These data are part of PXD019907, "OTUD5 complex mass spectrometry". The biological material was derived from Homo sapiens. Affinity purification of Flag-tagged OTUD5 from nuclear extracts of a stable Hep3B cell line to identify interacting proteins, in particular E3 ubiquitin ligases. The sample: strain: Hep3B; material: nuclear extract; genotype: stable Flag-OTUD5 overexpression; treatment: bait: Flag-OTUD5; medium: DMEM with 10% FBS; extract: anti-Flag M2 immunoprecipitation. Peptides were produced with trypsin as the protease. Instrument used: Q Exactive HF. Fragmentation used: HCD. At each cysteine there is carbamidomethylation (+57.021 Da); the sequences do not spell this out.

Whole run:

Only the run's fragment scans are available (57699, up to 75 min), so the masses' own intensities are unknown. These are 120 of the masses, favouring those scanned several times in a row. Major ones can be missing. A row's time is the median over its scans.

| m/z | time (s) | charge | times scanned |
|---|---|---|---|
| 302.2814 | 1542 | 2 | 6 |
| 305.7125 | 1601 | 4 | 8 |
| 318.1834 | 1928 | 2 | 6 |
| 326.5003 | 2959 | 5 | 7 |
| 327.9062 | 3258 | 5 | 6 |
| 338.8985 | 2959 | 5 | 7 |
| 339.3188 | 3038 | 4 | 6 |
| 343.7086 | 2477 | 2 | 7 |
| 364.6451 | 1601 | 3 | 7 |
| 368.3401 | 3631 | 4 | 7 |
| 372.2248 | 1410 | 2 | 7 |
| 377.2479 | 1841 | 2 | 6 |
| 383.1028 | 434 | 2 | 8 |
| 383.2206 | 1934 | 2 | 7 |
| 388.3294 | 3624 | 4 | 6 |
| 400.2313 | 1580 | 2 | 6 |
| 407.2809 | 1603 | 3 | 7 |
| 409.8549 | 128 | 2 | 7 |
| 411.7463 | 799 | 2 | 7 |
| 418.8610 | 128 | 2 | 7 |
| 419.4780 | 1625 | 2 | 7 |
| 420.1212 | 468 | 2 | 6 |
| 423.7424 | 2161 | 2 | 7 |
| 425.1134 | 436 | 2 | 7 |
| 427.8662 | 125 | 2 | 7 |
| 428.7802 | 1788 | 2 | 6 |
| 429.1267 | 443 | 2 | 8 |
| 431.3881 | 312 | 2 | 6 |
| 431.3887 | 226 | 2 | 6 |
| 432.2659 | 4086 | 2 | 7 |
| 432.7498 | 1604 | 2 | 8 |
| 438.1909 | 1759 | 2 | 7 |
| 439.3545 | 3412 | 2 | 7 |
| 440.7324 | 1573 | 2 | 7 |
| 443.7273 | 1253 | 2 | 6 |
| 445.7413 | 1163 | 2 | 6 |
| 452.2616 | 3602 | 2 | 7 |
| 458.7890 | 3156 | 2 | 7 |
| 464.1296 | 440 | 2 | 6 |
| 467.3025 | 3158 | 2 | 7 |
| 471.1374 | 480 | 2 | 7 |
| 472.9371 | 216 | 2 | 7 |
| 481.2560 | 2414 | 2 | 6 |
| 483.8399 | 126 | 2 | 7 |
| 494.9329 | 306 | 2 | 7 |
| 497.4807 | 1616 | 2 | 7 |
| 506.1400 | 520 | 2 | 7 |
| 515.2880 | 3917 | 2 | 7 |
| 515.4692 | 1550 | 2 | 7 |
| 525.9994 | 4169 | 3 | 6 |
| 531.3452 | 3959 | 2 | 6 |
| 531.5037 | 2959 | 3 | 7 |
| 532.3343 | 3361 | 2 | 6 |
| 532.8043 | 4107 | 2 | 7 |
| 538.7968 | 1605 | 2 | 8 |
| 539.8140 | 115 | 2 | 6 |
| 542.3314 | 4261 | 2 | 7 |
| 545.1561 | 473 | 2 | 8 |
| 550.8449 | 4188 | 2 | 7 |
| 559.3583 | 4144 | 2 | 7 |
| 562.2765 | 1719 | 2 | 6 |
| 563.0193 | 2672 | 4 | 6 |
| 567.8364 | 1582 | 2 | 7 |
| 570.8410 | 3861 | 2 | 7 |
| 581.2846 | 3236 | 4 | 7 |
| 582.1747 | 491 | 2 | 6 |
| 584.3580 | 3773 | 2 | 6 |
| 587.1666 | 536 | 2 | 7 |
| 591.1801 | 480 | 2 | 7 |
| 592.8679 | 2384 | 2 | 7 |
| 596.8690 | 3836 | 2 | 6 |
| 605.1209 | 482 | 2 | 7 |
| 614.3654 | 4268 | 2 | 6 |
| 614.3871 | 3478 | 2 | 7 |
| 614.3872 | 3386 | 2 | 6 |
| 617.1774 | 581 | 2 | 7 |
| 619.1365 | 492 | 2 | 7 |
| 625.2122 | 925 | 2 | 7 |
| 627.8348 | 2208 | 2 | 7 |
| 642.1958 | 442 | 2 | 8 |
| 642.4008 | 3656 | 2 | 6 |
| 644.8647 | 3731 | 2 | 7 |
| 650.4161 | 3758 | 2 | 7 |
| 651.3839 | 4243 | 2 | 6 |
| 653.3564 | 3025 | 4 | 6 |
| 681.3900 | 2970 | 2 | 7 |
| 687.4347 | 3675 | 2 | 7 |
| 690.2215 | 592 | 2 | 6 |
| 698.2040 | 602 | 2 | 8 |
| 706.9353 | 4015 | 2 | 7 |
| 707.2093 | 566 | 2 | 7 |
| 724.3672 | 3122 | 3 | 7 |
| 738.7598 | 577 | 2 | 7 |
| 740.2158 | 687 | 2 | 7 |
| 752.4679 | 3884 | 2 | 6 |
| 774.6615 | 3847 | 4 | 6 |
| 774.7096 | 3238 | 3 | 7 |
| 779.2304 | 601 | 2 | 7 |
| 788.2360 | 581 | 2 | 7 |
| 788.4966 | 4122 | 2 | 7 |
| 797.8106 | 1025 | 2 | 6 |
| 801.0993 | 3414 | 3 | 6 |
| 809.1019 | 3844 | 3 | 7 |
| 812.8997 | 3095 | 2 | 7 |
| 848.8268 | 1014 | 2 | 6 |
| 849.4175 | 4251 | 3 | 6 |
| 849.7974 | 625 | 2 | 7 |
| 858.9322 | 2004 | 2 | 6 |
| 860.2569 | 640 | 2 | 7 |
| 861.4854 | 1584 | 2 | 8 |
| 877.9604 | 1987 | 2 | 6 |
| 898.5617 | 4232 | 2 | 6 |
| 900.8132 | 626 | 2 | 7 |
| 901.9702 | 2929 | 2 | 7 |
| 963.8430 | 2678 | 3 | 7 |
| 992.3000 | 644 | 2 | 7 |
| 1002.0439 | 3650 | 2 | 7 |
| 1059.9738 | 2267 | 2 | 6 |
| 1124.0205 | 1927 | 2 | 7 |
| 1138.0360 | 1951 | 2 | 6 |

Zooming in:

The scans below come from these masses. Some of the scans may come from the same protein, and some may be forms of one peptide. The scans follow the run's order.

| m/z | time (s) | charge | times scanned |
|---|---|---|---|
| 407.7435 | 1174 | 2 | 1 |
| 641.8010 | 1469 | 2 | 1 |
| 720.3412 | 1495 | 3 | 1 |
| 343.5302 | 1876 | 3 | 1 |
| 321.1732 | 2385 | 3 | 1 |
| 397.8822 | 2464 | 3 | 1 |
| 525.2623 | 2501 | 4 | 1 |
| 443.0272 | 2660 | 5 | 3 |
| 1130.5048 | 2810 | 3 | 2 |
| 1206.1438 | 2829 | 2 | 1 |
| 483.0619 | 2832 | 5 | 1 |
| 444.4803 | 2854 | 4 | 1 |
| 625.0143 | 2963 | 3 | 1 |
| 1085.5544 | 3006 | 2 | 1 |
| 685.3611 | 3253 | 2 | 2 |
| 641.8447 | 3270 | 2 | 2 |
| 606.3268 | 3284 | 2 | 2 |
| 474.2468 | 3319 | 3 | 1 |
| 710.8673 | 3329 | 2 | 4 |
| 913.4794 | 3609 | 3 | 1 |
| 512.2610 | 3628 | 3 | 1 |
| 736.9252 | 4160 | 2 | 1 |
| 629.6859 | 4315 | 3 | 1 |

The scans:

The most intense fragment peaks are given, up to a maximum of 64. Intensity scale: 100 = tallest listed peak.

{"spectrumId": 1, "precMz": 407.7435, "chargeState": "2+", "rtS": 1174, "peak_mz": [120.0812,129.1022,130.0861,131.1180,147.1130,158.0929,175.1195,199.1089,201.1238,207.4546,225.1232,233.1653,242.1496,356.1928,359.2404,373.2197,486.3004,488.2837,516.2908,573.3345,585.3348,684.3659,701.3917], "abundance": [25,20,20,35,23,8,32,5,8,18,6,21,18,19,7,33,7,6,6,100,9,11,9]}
Assigned peaks: 175.1195: y1; 373.2197: y3; 486.3004: y4; 573.3345: y5; 701.3917: y6; 242.1496: b2; 158.0929: y1-NH3; 356.1928: y3-NH3; 684.3659: y6-NH3; 225.1232: b2-NH3; 199.1089: int PT; 201.1238: int SL
Candidates:
* LQSLPTR: 99%

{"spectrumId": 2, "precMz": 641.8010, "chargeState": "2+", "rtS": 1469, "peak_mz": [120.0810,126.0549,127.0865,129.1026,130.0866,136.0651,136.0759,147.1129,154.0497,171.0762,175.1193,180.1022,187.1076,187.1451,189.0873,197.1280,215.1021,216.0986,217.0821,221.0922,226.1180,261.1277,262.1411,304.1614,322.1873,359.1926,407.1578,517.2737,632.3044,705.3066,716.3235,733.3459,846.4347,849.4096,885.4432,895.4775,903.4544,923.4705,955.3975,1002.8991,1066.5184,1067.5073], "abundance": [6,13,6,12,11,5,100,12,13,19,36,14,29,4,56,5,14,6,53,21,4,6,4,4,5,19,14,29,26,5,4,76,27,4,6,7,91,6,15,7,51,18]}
Assigned peaks: 175.1193: y1; 304.1614: y2; 517.2737: y4; 632.3044: y5; 733.3459: y6; 846.4347: y7; 903.4544: y8; 1066.5184: y9; 217.0821: b2; 716.3235: y6-NH3; 885.4432: y8-H2O; 189.0873: a2; 221.0922: int YG; 136.0759: imm(Y)
Candidates:
* SEYGLTDNVER: 99%

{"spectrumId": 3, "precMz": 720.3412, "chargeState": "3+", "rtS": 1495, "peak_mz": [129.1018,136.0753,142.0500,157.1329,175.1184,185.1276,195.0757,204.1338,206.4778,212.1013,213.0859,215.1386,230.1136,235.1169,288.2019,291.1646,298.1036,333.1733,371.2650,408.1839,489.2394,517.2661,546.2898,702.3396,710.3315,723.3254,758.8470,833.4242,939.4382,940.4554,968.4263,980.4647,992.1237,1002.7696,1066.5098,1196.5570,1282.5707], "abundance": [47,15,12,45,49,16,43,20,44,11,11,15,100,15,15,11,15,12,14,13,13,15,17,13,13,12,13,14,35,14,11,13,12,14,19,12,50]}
Compared with scan 2, this peptide measures about 876.41 Da heavier. Recurring here: scan 2's y1, y4 and y9.
Assigned peaks: 175.1184: y1; 517.2661: y4; 1066.5098: y9; 1282.5707: y11; 710.3315: y12++; 758.8470: y13++; 230.1136: b2; 212.1013: b2-H2O; 213.0859: b2-NH3; 723.3254: b7-NH3; 136.0753: imm(Y)
Candidates:
* TQVAENPHSEYGLTDNVER: 90%

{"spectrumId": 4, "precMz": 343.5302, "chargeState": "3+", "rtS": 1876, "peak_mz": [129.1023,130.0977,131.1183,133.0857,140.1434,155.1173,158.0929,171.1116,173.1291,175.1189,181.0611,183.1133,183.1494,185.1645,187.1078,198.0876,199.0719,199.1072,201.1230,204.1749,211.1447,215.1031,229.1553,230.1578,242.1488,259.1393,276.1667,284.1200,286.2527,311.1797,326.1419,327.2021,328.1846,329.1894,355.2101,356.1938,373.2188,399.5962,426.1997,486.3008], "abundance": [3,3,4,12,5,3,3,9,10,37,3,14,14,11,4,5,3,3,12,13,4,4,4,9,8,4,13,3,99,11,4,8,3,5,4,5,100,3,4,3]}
Against scan 1, the neutral mass is about 214.10 Da heavier. The peaks in common include that scan's y1, y3 and y4.
Assigned peaks: 175.1189: y1; 276.1667: y2; 373.2188: y3; 486.3008: y4; 215.1031: b2; 328.1846: b3; 158.0929: y1-NH3; 259.1393: y2-NH3; 355.2101: y3-H2O; 356.1938: y3-NH3; 187.1078: a2
Candidates:
* VDLQSLPTR: 99%

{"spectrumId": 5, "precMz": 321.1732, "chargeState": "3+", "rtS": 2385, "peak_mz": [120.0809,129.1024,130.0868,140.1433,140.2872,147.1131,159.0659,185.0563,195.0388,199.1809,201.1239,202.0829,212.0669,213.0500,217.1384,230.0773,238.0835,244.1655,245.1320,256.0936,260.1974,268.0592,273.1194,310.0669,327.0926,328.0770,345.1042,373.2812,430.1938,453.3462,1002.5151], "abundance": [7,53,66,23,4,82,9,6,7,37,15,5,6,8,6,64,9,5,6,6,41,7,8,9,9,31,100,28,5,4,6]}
Assigned peaks: 147.1131: y1; 260.1974: y2; 373.2812: y3; 230.0773: b2; 345.1042: b3; 129.1024: y1-H2O; 130.0868: y1-NH3; 212.0669: b2-H2O; 213.0500: b2-NH3; 327.0926: b3-H2O; 328.0770: b3-NH3; 202.0829: a2; 217.1384: int IM-CO; 245.1320: int IM
Candidates:
* DNDIMLIK: 99%

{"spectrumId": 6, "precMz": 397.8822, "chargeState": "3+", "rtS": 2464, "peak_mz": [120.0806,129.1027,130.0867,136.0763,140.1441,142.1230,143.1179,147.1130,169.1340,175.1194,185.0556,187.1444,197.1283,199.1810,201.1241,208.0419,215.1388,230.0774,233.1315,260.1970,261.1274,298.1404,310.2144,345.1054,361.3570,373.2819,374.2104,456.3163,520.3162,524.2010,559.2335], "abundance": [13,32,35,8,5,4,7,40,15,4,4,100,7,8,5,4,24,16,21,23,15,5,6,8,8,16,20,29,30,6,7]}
Relative to scan 5, the neutral mass is about 230.13 Da heavier. Shared peaks include that scan's y1, y2 and y3.
Assigned peaks: 147.1130: y1; 260.1970: y2; 373.2819: y3; 187.1444: y3++; 520.3162: y4; 215.1388: b2; 559.2335: b5; 129.1027: y1-H2O; 130.0867: y1-NH3; 456.3163: y4-CH4SO; 197.1283: b2-H2O; 230.0774: int DN; 233.1315: int IM(+15.99)-CO; 261.1274: int IM(+15.99); 345.1054: int DND; 374.2104: int IM(+15.99)L
Candidates:
* TLDNDIM(+15.99)LIK: 99%

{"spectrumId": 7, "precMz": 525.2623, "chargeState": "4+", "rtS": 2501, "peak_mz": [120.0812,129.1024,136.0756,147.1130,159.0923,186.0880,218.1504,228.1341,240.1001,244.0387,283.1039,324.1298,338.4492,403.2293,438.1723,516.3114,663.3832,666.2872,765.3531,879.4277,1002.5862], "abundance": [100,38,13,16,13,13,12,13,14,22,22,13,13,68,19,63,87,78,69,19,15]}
Assigned peaks: 147.1130: y1; 218.1504: y2; 403.2293: y4; 516.3114: y5; 663.3832: y6; 324.1298: b3; 438.1723: b4; 666.2872: b6; 765.3531: b7; 129.1024: y1-H2O; 879.4277: y16-NH3++; 186.0880: int NA; 228.1341: int NI; 120.0812: imm(F)
Candidates:
* GEHNIDVLEGNEQFINAAK: 99%

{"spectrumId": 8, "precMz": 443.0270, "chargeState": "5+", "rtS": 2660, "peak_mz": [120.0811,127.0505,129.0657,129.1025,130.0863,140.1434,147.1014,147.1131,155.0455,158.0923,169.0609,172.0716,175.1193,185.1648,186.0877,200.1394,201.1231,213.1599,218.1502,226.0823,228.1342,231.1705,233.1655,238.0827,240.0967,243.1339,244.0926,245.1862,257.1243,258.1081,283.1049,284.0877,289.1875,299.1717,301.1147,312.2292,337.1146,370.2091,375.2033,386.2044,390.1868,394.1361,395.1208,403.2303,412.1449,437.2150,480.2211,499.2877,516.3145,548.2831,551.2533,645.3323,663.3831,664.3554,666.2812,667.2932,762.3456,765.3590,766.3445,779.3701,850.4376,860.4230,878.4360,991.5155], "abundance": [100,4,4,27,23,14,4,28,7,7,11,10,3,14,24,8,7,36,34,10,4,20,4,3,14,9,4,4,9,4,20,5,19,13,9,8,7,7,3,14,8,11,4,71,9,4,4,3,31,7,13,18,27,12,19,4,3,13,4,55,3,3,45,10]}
Against scan 7, this peptide measures about 113.08 Da heavier. The peaks in common include scan 7's y1, y2, y4, y5 and y6. Moved by the same mass: that scan's b3 to 437.2150 (b4 here), b4 to 551.2533 (b5 here), b6 to 779.3701 (b7 here), b7 to 878.4360 (b8 here).
Assigned peaks: 147.1131: y1; 218.1502: y2; 289.1875: y3; 403.2303: y4; 516.3145: y5; 663.3831: y6; 437.2150: b4; 551.2533: b5; 779.3701: b7; 390.1868: b7++; 878.4360: b8; 991.5155: b9; 129.1025: y1-H2O; 130.0863: y1-NH3; 200.1394: y2-H2O; 201.1231: y2-NH3; 386.2044: y4-NH3; 499.2877: y5-NH3; 762.3456: b7-NH3; 860.4230: b8-H2O; 850.4376: a8; 158.0923: int NA-CO; 172.0716: int GN; 185.1648: int VL-CO; 186.0877: int NA; 213.1599: int VL; 226.0823: int NE-H2O; 228.1342: int NI; 240.0967: int EQ-H2O; 243.1339: int LE; 244.0926: int NE; 257.1243: int NAA; 258.1081: int EQ; 283.1049: int EGN-H2O; 299.1717: int INA; 301.1147: int EGN; 370.2091: int INAA; 375.2033: int FIN; 480.2211: int HNID; 120.0811: imm(F)
Candidates:
* LGEHNIDVLEGNEQFINAAK: 99%

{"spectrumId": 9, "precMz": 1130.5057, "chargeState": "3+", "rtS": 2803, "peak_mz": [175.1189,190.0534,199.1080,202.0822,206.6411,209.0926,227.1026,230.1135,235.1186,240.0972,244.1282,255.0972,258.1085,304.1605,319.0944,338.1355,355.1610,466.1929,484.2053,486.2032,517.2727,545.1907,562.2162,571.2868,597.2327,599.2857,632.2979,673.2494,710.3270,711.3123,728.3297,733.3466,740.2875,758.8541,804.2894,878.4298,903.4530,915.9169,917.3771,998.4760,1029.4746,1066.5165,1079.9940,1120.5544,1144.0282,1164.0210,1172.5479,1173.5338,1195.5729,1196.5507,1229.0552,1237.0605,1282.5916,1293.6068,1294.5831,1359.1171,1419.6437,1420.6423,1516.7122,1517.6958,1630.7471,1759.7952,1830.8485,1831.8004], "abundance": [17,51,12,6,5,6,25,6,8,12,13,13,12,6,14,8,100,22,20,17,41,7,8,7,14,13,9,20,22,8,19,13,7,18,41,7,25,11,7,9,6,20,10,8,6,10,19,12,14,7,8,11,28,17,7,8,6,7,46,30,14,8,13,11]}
Compared with scan 3, the neutral mass is about 1230.49 Da heavier. The peaks in common include scan 3's y1, y4, y9, y11, y12++ and y13++.
Assigned peaks: 175.1189: y1; 304.1605: y2; 517.2727: y4; 632.2979: y5; 733.3466: y6; 903.4530: y8; 1066.5165: y9; 1195.5729: y10; 1282.5916: y11; 1419.6437: y12; 710.3270: y12++; 1516.7122: y13; 758.8541: y13++; 1630.7471: y14; 1759.7952: y15; 1830.8485: y16; 915.9169: y16++; 1029.4746: y18++; 1079.9940: y19++; 1144.0282: y20++; 1172.5479: y21++; 1237.0605: y22++; 1293.6068: y23++; 1359.1171: y24++; 190.0534: b1; 319.0944: b2; 545.1907: b4; 673.2494: b5; 804.2894: b6; 917.3771: b7; 1164.0210: y21-NH3++; 255.0972: b2-CH4SO; 740.2875: b6-CH4SO; 199.1080: int EP-CO; 209.0926: int EP-H2O; 227.1026: int EP; 230.1135: int QT; 235.1186: int PH; 240.0972: int EQ-H2O; 258.1085: int EQ; 355.1610: int PEQ; 484.2053: int EPEQ; 486.2032: int PEQM; 599.2857: int PEQML; 728.3297: int PEQMLE; 1420.6423: y12 iso1
Candidates:
* (+42.01)-M(+15.99)EPEQMLEGQTQVAENPHSEYGLTDNVER: 99%

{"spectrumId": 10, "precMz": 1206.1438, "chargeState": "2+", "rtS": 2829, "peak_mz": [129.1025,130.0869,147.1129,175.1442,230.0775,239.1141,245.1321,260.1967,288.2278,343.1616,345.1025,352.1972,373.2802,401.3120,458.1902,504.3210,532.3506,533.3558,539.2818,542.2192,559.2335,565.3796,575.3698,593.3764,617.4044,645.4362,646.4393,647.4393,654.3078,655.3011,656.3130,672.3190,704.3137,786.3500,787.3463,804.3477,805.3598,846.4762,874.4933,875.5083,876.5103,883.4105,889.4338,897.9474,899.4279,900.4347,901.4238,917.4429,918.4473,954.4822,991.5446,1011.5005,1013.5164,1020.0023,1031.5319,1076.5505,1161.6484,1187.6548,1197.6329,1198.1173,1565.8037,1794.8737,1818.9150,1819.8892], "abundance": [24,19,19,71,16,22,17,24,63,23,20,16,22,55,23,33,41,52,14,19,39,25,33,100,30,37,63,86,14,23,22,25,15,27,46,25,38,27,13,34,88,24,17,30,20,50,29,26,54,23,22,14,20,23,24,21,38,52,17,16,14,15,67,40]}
Against scan 5, this peptide measures about 1449.78 Da heavier. The peaks in common include scan 5's y1, y2 and y3. Shifted by that mass: that scan's b3 to 1794.8737 (b16 here).
Assigned peaks: 147.1129: y1; 260.1967: y2; 373.2802: y3; 504.3210: y4; 617.4044: y5; 846.4762: y7; 1818.9150: y16; 593.3764: b5; 1565.8037: b14; 1794.8737: b16; 897.9474: b16++; 954.4822: b17++; 1020.0023: b18++; 1076.5505: b19++; 129.1025: y1-H2O; 130.0869: y1-NH3; 575.3698: b5-H2O; 889.4338: b16-NH3++; 565.3796: a5; 1197.6329: parent-NH3++; 343.1616: int LDN; 345.1025: int DND; 352.1972: int ITH; 458.1902: int LDND
Candidates:
* KIITHPNFNGNTLDNDIMLIK: 90%

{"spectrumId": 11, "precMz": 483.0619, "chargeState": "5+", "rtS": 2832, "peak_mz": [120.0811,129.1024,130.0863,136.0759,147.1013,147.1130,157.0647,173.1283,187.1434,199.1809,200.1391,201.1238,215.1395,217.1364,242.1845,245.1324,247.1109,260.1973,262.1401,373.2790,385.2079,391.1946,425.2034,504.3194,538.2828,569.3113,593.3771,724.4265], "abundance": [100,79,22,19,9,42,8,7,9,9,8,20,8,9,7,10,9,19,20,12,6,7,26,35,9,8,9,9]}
Same neutral mass as scan 10, in a different charge state and at about the same time. Recurring here: that scan's b5, y1, y2, y3 and y4.
Assigned peaks: 147.1130: y1; 260.1973: y2; 373.2790: y3; 187.1434: y3++; 504.3194: y4; 242.1845: b2; 593.3771: b5; 129.1024: y1-H2O; 130.0863: y1-NH3; 215.1395: int IT; 217.1364: int IM-CO; 245.1324: int IM; 120.0811: imm(F)
Candidates:
* KIITHPNFNGNTLDNDIMLIK: 90%

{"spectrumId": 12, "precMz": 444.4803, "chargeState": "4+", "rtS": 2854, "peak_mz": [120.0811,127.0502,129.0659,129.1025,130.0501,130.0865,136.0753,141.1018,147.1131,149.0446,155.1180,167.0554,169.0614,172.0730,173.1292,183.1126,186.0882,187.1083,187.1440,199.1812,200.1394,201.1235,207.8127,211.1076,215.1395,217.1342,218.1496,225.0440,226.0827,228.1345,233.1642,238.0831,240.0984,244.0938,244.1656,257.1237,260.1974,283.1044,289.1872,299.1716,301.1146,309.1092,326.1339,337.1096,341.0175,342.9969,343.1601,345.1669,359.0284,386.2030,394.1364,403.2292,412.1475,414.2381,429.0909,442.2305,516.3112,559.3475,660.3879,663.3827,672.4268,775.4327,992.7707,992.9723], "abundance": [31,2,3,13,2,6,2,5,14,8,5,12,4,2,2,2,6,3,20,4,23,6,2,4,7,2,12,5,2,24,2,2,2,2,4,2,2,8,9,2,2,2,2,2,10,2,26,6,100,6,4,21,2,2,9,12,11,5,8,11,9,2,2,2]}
Compared with scan 7, this peptide measures about 323.13 Da lighter. Shared peaks include scan 7's y1, y2, y4, y5 and y6. Moved by the same mass: scan 7's b6 to 343.1601 (b3 here), b7 to 442.2305 (b4 here).
Assigned peaks: 147.1131: y1; 218.1496: y2; 289.1872: y3; 403.2292: y4; 516.3112: y5; 663.3827: y6; 228.1345: b2; 343.1601: b3; 442.2305: b4; 129.1025: y1-H2O; 130.0865: y1-NH3; 201.1235: y2-NH3; 386.2030: y4-NH3; 211.1076: b2-NH3; 326.1339: b3-NH3; 200.1394: a2; 414.2381: a4; 172.0730: int GN; 186.0882: int NA; 226.0827: int NE-H2O; 244.0938: int NE; 257.1237: int NAA; 283.1044: int EGN-H2O; 299.1716: int INA; 301.1146: int EGN; 120.0811: imm(F)
Candidates:
* NIDVLEGNEQFINAAK: 99%

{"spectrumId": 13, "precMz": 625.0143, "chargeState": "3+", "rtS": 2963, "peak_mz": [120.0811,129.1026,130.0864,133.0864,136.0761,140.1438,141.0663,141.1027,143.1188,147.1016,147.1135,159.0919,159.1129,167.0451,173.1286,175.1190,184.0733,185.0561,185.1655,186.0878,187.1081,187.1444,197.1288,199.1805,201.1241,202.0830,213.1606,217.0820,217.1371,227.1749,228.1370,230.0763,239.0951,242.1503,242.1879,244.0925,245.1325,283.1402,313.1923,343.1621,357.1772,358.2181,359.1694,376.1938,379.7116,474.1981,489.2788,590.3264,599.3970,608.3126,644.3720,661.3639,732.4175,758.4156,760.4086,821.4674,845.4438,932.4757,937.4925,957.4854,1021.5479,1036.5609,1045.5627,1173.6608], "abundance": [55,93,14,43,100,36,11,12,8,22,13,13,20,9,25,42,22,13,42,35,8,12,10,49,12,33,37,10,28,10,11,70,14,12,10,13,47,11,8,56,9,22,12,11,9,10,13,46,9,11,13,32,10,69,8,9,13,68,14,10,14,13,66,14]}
Assigned peaks: 175.1190: y1; 376.1938: y3; 489.2788: y4; 590.3264: y5; 661.3639: y6; 758.4156: y7; 379.7116: y7++; 845.4438: y8; 932.4757: y9; 1045.5627: y10; 1173.6608: y11; 230.0763: b2; 343.1621: b3; 474.1981: b4; 359.1694: y3-NH3; 202.0830: a2; 357.1772: int SPAT; 358.2181: int IML
Candidates:
* NDIMLIKLSSPATLNSR: 99%

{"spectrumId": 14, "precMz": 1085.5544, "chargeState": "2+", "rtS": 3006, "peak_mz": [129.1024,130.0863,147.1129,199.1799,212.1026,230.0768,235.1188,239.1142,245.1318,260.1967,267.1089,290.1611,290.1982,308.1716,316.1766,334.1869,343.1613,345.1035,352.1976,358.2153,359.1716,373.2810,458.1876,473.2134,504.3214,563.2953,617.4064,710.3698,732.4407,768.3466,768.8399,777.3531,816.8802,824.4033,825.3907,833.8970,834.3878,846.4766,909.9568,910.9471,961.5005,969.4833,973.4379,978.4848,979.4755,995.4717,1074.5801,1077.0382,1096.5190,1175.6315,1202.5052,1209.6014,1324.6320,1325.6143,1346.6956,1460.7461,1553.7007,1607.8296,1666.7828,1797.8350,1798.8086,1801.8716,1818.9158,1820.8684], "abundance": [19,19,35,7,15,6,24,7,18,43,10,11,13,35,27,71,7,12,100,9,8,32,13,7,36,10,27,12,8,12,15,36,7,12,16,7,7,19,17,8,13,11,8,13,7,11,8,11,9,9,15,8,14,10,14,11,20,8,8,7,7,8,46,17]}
Against scan 10, the neutral mass is about 241.18 Da lighter. The peaks in common include that scan's y1, y2, y3, y4, y5, y7 and y16. Moved by the same mass, divided by the ion's charge: that scan's b5 to 352.1976 (b3 here), b14 to 1324.6320 (b12 here), b16 to 1553.7007 (b14 here), b16++ to 777.3531 (b14++ here), b17++ to 833.8970 (b15++ here).
Assigned peaks: 147.1129: y1; 260.1967: y2; 373.2810: y3; 504.3214: y4; 617.4064: y5; 732.4407: y6; 846.4766: y7; 961.5005: y8; 1074.5801: y9; 1175.6315: y10; 1346.6956: y12; 1460.7461: y13; 1818.9158: y16; 909.9568: y16++; 978.4848: y17++; 352.1976: b3; 563.2953: b5; 710.3698: b6; 824.4033: b7; 995.4717: b9; 1096.5190: b10; 1209.6014: b11; 1324.6320: b12; 1553.7007: b14; 777.3531: b14++; 1666.7828: b15; 833.8970: b15++; 1797.8350: b16; 129.1024: y1-H2O; 130.0863: y1-NH3; 1801.8716: y16-NH3; 969.4833: y17-H2O++; 334.1869: b3-H2O; 768.3466: b14-H2O++; 768.8399: b14-NH3++; 825.3907: b15-NH3++; 1077.0382: parent-NH3++; 212.1026: int PN; 230.0768: int DN; 235.1188: int HP; 239.1142: int TH; 245.1318: int IM; 343.1613: int LDN; 345.1035: int DND; 358.2153: int IML; 359.1716: int PNF; 458.1876: int LDND; 473.2134: int PNFN
Candidates:
* ITHPNFNGNTLDNDIMLIK: 99%

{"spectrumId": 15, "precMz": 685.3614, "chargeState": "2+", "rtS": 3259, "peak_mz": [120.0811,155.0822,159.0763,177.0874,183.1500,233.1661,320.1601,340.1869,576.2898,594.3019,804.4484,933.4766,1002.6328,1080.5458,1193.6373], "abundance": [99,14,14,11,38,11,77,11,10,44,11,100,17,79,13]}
Assigned peaks: 177.0874: y2; 594.3019: b5; 804.4484: b7; 933.4766: b8; 1080.5458: b9; 1193.6373: b10; 159.0763: y2-H2O; 576.2898: b5-H2O; 340.1869: int PIE; 120.0811: imm(F)
Candidates:
* ERPPNPIEFLAS: 90%

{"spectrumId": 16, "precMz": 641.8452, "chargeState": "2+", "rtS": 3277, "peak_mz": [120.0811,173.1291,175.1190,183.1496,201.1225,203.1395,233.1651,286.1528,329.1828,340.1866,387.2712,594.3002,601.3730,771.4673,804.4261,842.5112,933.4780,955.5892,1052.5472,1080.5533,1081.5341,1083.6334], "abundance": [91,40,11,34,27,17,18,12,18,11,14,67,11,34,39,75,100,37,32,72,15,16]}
Compared with scan 15, this peptide measures about 87.03 Da lighter. Recurring here: scan 15's b5, b8 and b9.
Assigned peaks: 203.1395: y2; 286.1528: b2; 594.3002: b5; 804.4261: b7; 933.4780: b8; 1080.5533: b9; 1052.5472: a9; 340.1866: int PIE; 120.0811: imm(F)
Candidates:
* ERPPNPIEFLA: 99%

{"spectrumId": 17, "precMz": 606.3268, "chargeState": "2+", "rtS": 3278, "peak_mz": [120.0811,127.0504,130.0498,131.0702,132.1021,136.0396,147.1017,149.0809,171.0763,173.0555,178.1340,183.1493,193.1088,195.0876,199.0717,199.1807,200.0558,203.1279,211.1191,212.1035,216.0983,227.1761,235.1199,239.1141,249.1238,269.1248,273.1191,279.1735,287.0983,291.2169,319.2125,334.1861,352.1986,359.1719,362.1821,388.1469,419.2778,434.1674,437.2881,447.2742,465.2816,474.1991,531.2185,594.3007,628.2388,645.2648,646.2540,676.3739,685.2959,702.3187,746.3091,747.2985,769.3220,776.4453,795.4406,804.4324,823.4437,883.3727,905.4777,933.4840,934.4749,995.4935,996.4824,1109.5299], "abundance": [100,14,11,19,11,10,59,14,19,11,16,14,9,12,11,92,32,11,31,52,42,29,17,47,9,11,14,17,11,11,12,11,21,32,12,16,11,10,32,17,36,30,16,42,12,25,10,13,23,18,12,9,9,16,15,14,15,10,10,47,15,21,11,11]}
Compared with scan 16, this peptide measures about 71.04 Da lighter. Shared peaks include that scan's b5, b7 and b8. Shifted by that mass: scan 16's y2 to 132.1021 (y1 here).
Assigned peaks: 132.1021: y1; 279.1735: y2; 594.3007: b5; 804.4324: b7; 933.4840: b8; 269.1248: b2-NH3; 776.4453: a7; 120.0811: imm(F)
Candidates:
* ERPPNPIEFL: 55%

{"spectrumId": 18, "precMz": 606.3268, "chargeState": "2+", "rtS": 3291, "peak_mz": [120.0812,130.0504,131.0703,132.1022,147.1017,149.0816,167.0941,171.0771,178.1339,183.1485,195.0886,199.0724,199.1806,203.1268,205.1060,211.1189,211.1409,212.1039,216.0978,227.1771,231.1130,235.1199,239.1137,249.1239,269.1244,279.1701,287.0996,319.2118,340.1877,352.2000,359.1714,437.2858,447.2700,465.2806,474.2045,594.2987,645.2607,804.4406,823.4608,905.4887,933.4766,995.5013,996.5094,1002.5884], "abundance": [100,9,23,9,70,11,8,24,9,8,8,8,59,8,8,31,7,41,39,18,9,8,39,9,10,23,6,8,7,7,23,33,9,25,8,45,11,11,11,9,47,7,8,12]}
Against scan 16, this peptide measures about 71.04 Da lighter. The peaks in common include scan 16's b5, b7 and b8. Moved by the same mass: scan 16's y2 to 132.1022 (y1 here).
Assigned peaks: 132.1022: y1; 279.1701: y2; 594.2987: b5; 804.4406: b7; 933.4766: b8; 269.1244: b2-NH3; 905.4887: a8; 340.1877: int PIE; 120.0812: imm(F)
Candidates:
* ERPPNPIEFL: 65%

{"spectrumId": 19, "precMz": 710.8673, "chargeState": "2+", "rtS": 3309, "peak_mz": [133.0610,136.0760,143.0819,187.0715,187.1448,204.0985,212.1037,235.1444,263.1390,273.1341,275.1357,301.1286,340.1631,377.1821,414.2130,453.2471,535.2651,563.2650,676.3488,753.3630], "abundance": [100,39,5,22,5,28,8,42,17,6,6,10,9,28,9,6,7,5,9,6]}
Assigned peaks: 133.0610: y1; 204.0985: y2; 275.1357: y3; 263.1390: b2; 377.1821: b3; 563.2650: b4; 676.3488: b5; 187.0715: y2-NH3; 235.1444: a2; 535.2651: a4; 143.0819: int AA; 273.1341: int NW-CO; 301.1286: int NW; 414.2130: int NWI; 136.0760: imm(Y)
Candidates:
* YVNWIQQTIAAN: 99%

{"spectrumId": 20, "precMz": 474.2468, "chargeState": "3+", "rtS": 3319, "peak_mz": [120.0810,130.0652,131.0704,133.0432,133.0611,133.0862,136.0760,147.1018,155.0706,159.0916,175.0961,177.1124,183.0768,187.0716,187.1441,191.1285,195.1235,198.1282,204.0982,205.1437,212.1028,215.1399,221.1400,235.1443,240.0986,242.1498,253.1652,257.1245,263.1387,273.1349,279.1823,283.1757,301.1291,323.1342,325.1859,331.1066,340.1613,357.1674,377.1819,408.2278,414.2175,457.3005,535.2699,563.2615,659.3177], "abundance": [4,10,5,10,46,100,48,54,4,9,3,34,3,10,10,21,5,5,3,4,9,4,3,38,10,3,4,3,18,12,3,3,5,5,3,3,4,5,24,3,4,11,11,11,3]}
The same neutral mass as scan 19, at another charge and at about the same time. Recurring here: that scan's b2, b3, b4, y1 and y2.
Assigned peaks: 133.0611: y1; 204.0982: y2; 263.1387: b2; 377.1819: b3; 563.2615: b4; 187.0716: y2-NH3; 257.1245: y3-H2O; 659.3177: b5-NH3; 235.1443: a2; 535.2699: a4; 136.0760: imm(Y); 159.0916: imm(W)
Candidates:
* YVNWIQQTIAAN: 80%

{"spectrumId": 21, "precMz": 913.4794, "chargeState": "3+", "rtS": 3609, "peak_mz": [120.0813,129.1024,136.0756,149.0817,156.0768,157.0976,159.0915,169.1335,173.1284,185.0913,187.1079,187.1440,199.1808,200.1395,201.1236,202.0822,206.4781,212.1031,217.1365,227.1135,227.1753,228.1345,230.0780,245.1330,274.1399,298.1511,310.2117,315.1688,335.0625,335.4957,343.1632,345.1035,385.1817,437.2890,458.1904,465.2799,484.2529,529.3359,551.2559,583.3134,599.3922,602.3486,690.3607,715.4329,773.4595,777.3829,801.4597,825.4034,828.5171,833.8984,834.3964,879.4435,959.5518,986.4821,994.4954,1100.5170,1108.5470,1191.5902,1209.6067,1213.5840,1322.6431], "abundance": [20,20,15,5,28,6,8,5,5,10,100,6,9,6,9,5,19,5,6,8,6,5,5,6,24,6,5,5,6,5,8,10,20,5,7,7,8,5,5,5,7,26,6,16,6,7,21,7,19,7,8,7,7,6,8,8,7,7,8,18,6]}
Assigned peaks: 187.1079: y2; 274.1399: y3; 602.3486: y6; 715.4329: y7; 828.5171: y8; 959.5518: y9; 227.1753: b2; 465.2799: b4; 994.4954: b9; 1108.5470: b10; 1209.6067: b11; 833.8984: b15++; 343.1632: y4-H2O; 310.2117: b3-H2O; 1191.5902: b11-H2O; 199.1808: a2; 437.2890: a4; 157.0976: int SP-CO; 173.1284: int LS-CO; 185.0913: int SP; 201.1236: int LS; 202.0822: int DN-CO; 212.1031: int PN; 217.1365: int IM-CO; 230.0780: int DN; 245.1330: int IM; 345.1035: int DND; 458.1904: int LDND; 120.0813: imm(F); 834.3964: b15++ iso1
Candidates:
* IITHPNFNGNTLDNDIMLIKLSSPA: 99%

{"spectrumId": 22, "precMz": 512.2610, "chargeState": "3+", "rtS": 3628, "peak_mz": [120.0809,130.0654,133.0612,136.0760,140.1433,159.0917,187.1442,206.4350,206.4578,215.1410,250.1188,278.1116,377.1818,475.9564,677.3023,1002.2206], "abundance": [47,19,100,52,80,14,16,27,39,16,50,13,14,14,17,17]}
Compared with scan 19, the neutral mass is about 114.04 Da heavier. Recurring here: that scan's y1. Shifted by that mass: scan 19's b2 to 377.1818 (b3 here), b4 to 677.3023 (b5 here).
Assigned peaks: 133.0612: y1; 278.1116: b2; 377.1818: b3; 677.3023: b5; 250.1188: a2; 187.1442: int TI-CO; 215.1410: int TI; 136.0760: imm(Y); 159.0917: imm(W)
Candidates:
* NYVNWIQQTIAAN: 85%

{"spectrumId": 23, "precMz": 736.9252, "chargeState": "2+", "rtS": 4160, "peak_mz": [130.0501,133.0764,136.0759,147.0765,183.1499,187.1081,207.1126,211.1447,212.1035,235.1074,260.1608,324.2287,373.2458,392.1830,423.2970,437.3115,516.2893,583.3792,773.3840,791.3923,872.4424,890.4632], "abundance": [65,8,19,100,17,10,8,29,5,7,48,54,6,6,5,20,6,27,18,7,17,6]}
Assigned peaks: 147.0765: y1; 260.1608: y2; 373.2458: y3; 583.3792: y5; 235.1074: b2; 791.3923: b7; 890.4632: b8; 130.0501: y1-NH3; 773.3840: b7-H2O; 872.4424: b8-H2O; 207.1126: a2; 183.1499: int PI-CO; 211.1447: int PI; 324.2287: int PIL; 392.1830: int YLD; 423.2970: int VPIL; 437.3115: int PILL; 136.0759: imm(Y)
Candidates:
* AYLDQTVVPILLQ: 99%

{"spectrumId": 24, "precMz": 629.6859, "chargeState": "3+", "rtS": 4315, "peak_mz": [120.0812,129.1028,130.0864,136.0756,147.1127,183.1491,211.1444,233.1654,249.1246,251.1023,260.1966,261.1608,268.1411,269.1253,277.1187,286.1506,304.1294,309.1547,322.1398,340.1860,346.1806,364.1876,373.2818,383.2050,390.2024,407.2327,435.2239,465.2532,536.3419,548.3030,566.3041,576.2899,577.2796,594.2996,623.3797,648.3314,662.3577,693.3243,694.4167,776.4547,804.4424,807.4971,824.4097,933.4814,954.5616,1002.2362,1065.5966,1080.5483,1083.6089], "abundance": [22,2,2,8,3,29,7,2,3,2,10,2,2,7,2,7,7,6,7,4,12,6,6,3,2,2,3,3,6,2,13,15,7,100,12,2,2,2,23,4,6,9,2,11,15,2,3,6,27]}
Relative to scan 15, the neutral mass is about 517.33 Da heavier. The peaks in common include that scan's b5, b7, b8 and b9. Moved by the same mass: that scan's y2 to 694.4167 (y6 here).
Assigned peaks: 147.1127: y1; 260.1966: y2; 373.2818: y3; 536.3419: y4; 623.3797: y5; 694.4167: y6; 807.4971: y7; 954.5616: y8; 1083.6089: y9; 286.1506: b2; 383.2050: b3; 594.2996: b5; 346.1806: b6++; 804.4424: b7; 933.4814: b8; 1080.5483: b9; 129.1028: y1-H2O; 130.0864: y1-NH3; 1065.5966: y9-H2O; 268.1411: b2-H2O; 269.1253: b2-NH3; 576.2899: b5-H2O; 577.2796: b5-NH3; 566.3041: a5; 183.1491: int PI-CO; 211.1444: int PI; 233.1654: int FL-CO; 249.1246: int EF-CO; 251.1023: int SY; 261.1608: int FL; 277.1187: int EF; 304.1294: int ASY-H2O; 309.1547: int PPN; 322.1398: int ASY; 340.1860: int PIE; 364.1876: int SYL; 390.2024: int IEF; 435.2239: int LASY; 648.3314: int PPNPIE; 120.0812: imm(F); 136.0756: imm(Y)
Candidates:
* ERPPNPIEFLASYLLK: 99%

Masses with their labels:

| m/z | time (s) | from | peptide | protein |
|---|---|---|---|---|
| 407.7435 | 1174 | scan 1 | LQSLPTR | DPY30 |
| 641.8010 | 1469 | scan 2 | SEYGLTDNVER | DPY30 |
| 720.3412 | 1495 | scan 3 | TQVAENPHSEYGLTDNVER | DPY30 |
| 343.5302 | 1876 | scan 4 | VDLQSLPTR | DPY30 |
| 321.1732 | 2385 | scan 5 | DNDIMLIK | Trypsin (P00761) of Sus scrofa, a contaminant |
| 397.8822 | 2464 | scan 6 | TLDNDIM(+15.99)LIK | Trypsin (P00761) of Sus scrofa, a contaminant |
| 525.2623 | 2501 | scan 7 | GEHNIDVLEGNEQFINAAK | Trypsin (P00761) of Sus scrofa, a contaminant |
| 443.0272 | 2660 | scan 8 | LGEHNIDVLEGNEQFINAAK | Trypsin (P00761) of Sus scrofa, a contaminant |
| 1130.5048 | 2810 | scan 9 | (+42.01)-M(+15.99)EPEQMLEGQTQVAENPHSEYGLTDNVER | DPY30 |
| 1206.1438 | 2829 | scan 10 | KIITHPNFNGNTLDNDIMLIK | Trypsin (P00761) of Sus scrofa, a contaminant |
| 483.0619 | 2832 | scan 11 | KIITHPNFNGNTLDNDIMLIK | Trypsin (P00761) of Sus scrofa, a contaminant |
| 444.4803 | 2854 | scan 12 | NIDVLEGNEQFINAAK | Trypsin (P00761) of Sus scrofa, a contaminant |
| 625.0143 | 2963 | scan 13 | NDIMLIKLSSPATLNSR | Trypsin (P00761) of Sus scrofa, a contaminant |
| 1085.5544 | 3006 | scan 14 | ITHPNFNGNTLDNDIMLIK | Trypsin (P00761) of Sus scrofa, a contaminant |
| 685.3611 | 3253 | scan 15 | ERPPNPIEFLAS | DPY30 |
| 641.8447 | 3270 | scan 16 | ERPPNPIEFLA | DPY30 |
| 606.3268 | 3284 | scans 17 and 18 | ERPPNPIEFL (uncertain) | DPY30, if the peptide is right |
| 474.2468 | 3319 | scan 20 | YVNWIQQTIAAN (uncertain) | Trypsin (P00761) of Sus scrofa, a contaminant, if the peptide is right |
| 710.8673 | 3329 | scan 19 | YVNWIQQTIAAN | Trypsin (P00761) of Sus scrofa, a contaminant |
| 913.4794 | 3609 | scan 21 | IITHPNFNGNTLDNDIMLIKLSSPA | Trypsin (P00761) of Sus scrofa, a contaminant |
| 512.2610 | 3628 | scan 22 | NYVNWIQQTIAAN | Trypsin (P00761) of Sus scrofa, a contaminant |
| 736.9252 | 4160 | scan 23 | AYLDQTVVPILLQ | DPY30 |
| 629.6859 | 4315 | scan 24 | ERPPNPIEFLASYLLK | DPY30 |

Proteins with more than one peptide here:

- Scans 1, 2, 3, 4, 9, 15, 16, 23 and 24: 9 peptides of Protein dpy-30 homolog (DPY30, Q9C005). These scans cover residues 1-29, 46-67 and 75-90 of its 99 residues. Scans 17 and 18 may belong here too.
- Scans 5, 6, 7, 8, 10, 11, 12, 13, 14, 19, 21 and 22: 11 peptides of Trypsin (P00761, Sus scrofa), a common contaminant. These scans cover residues 58-107 and 219-231 of its 231 residues. Scan 20 may belong here too.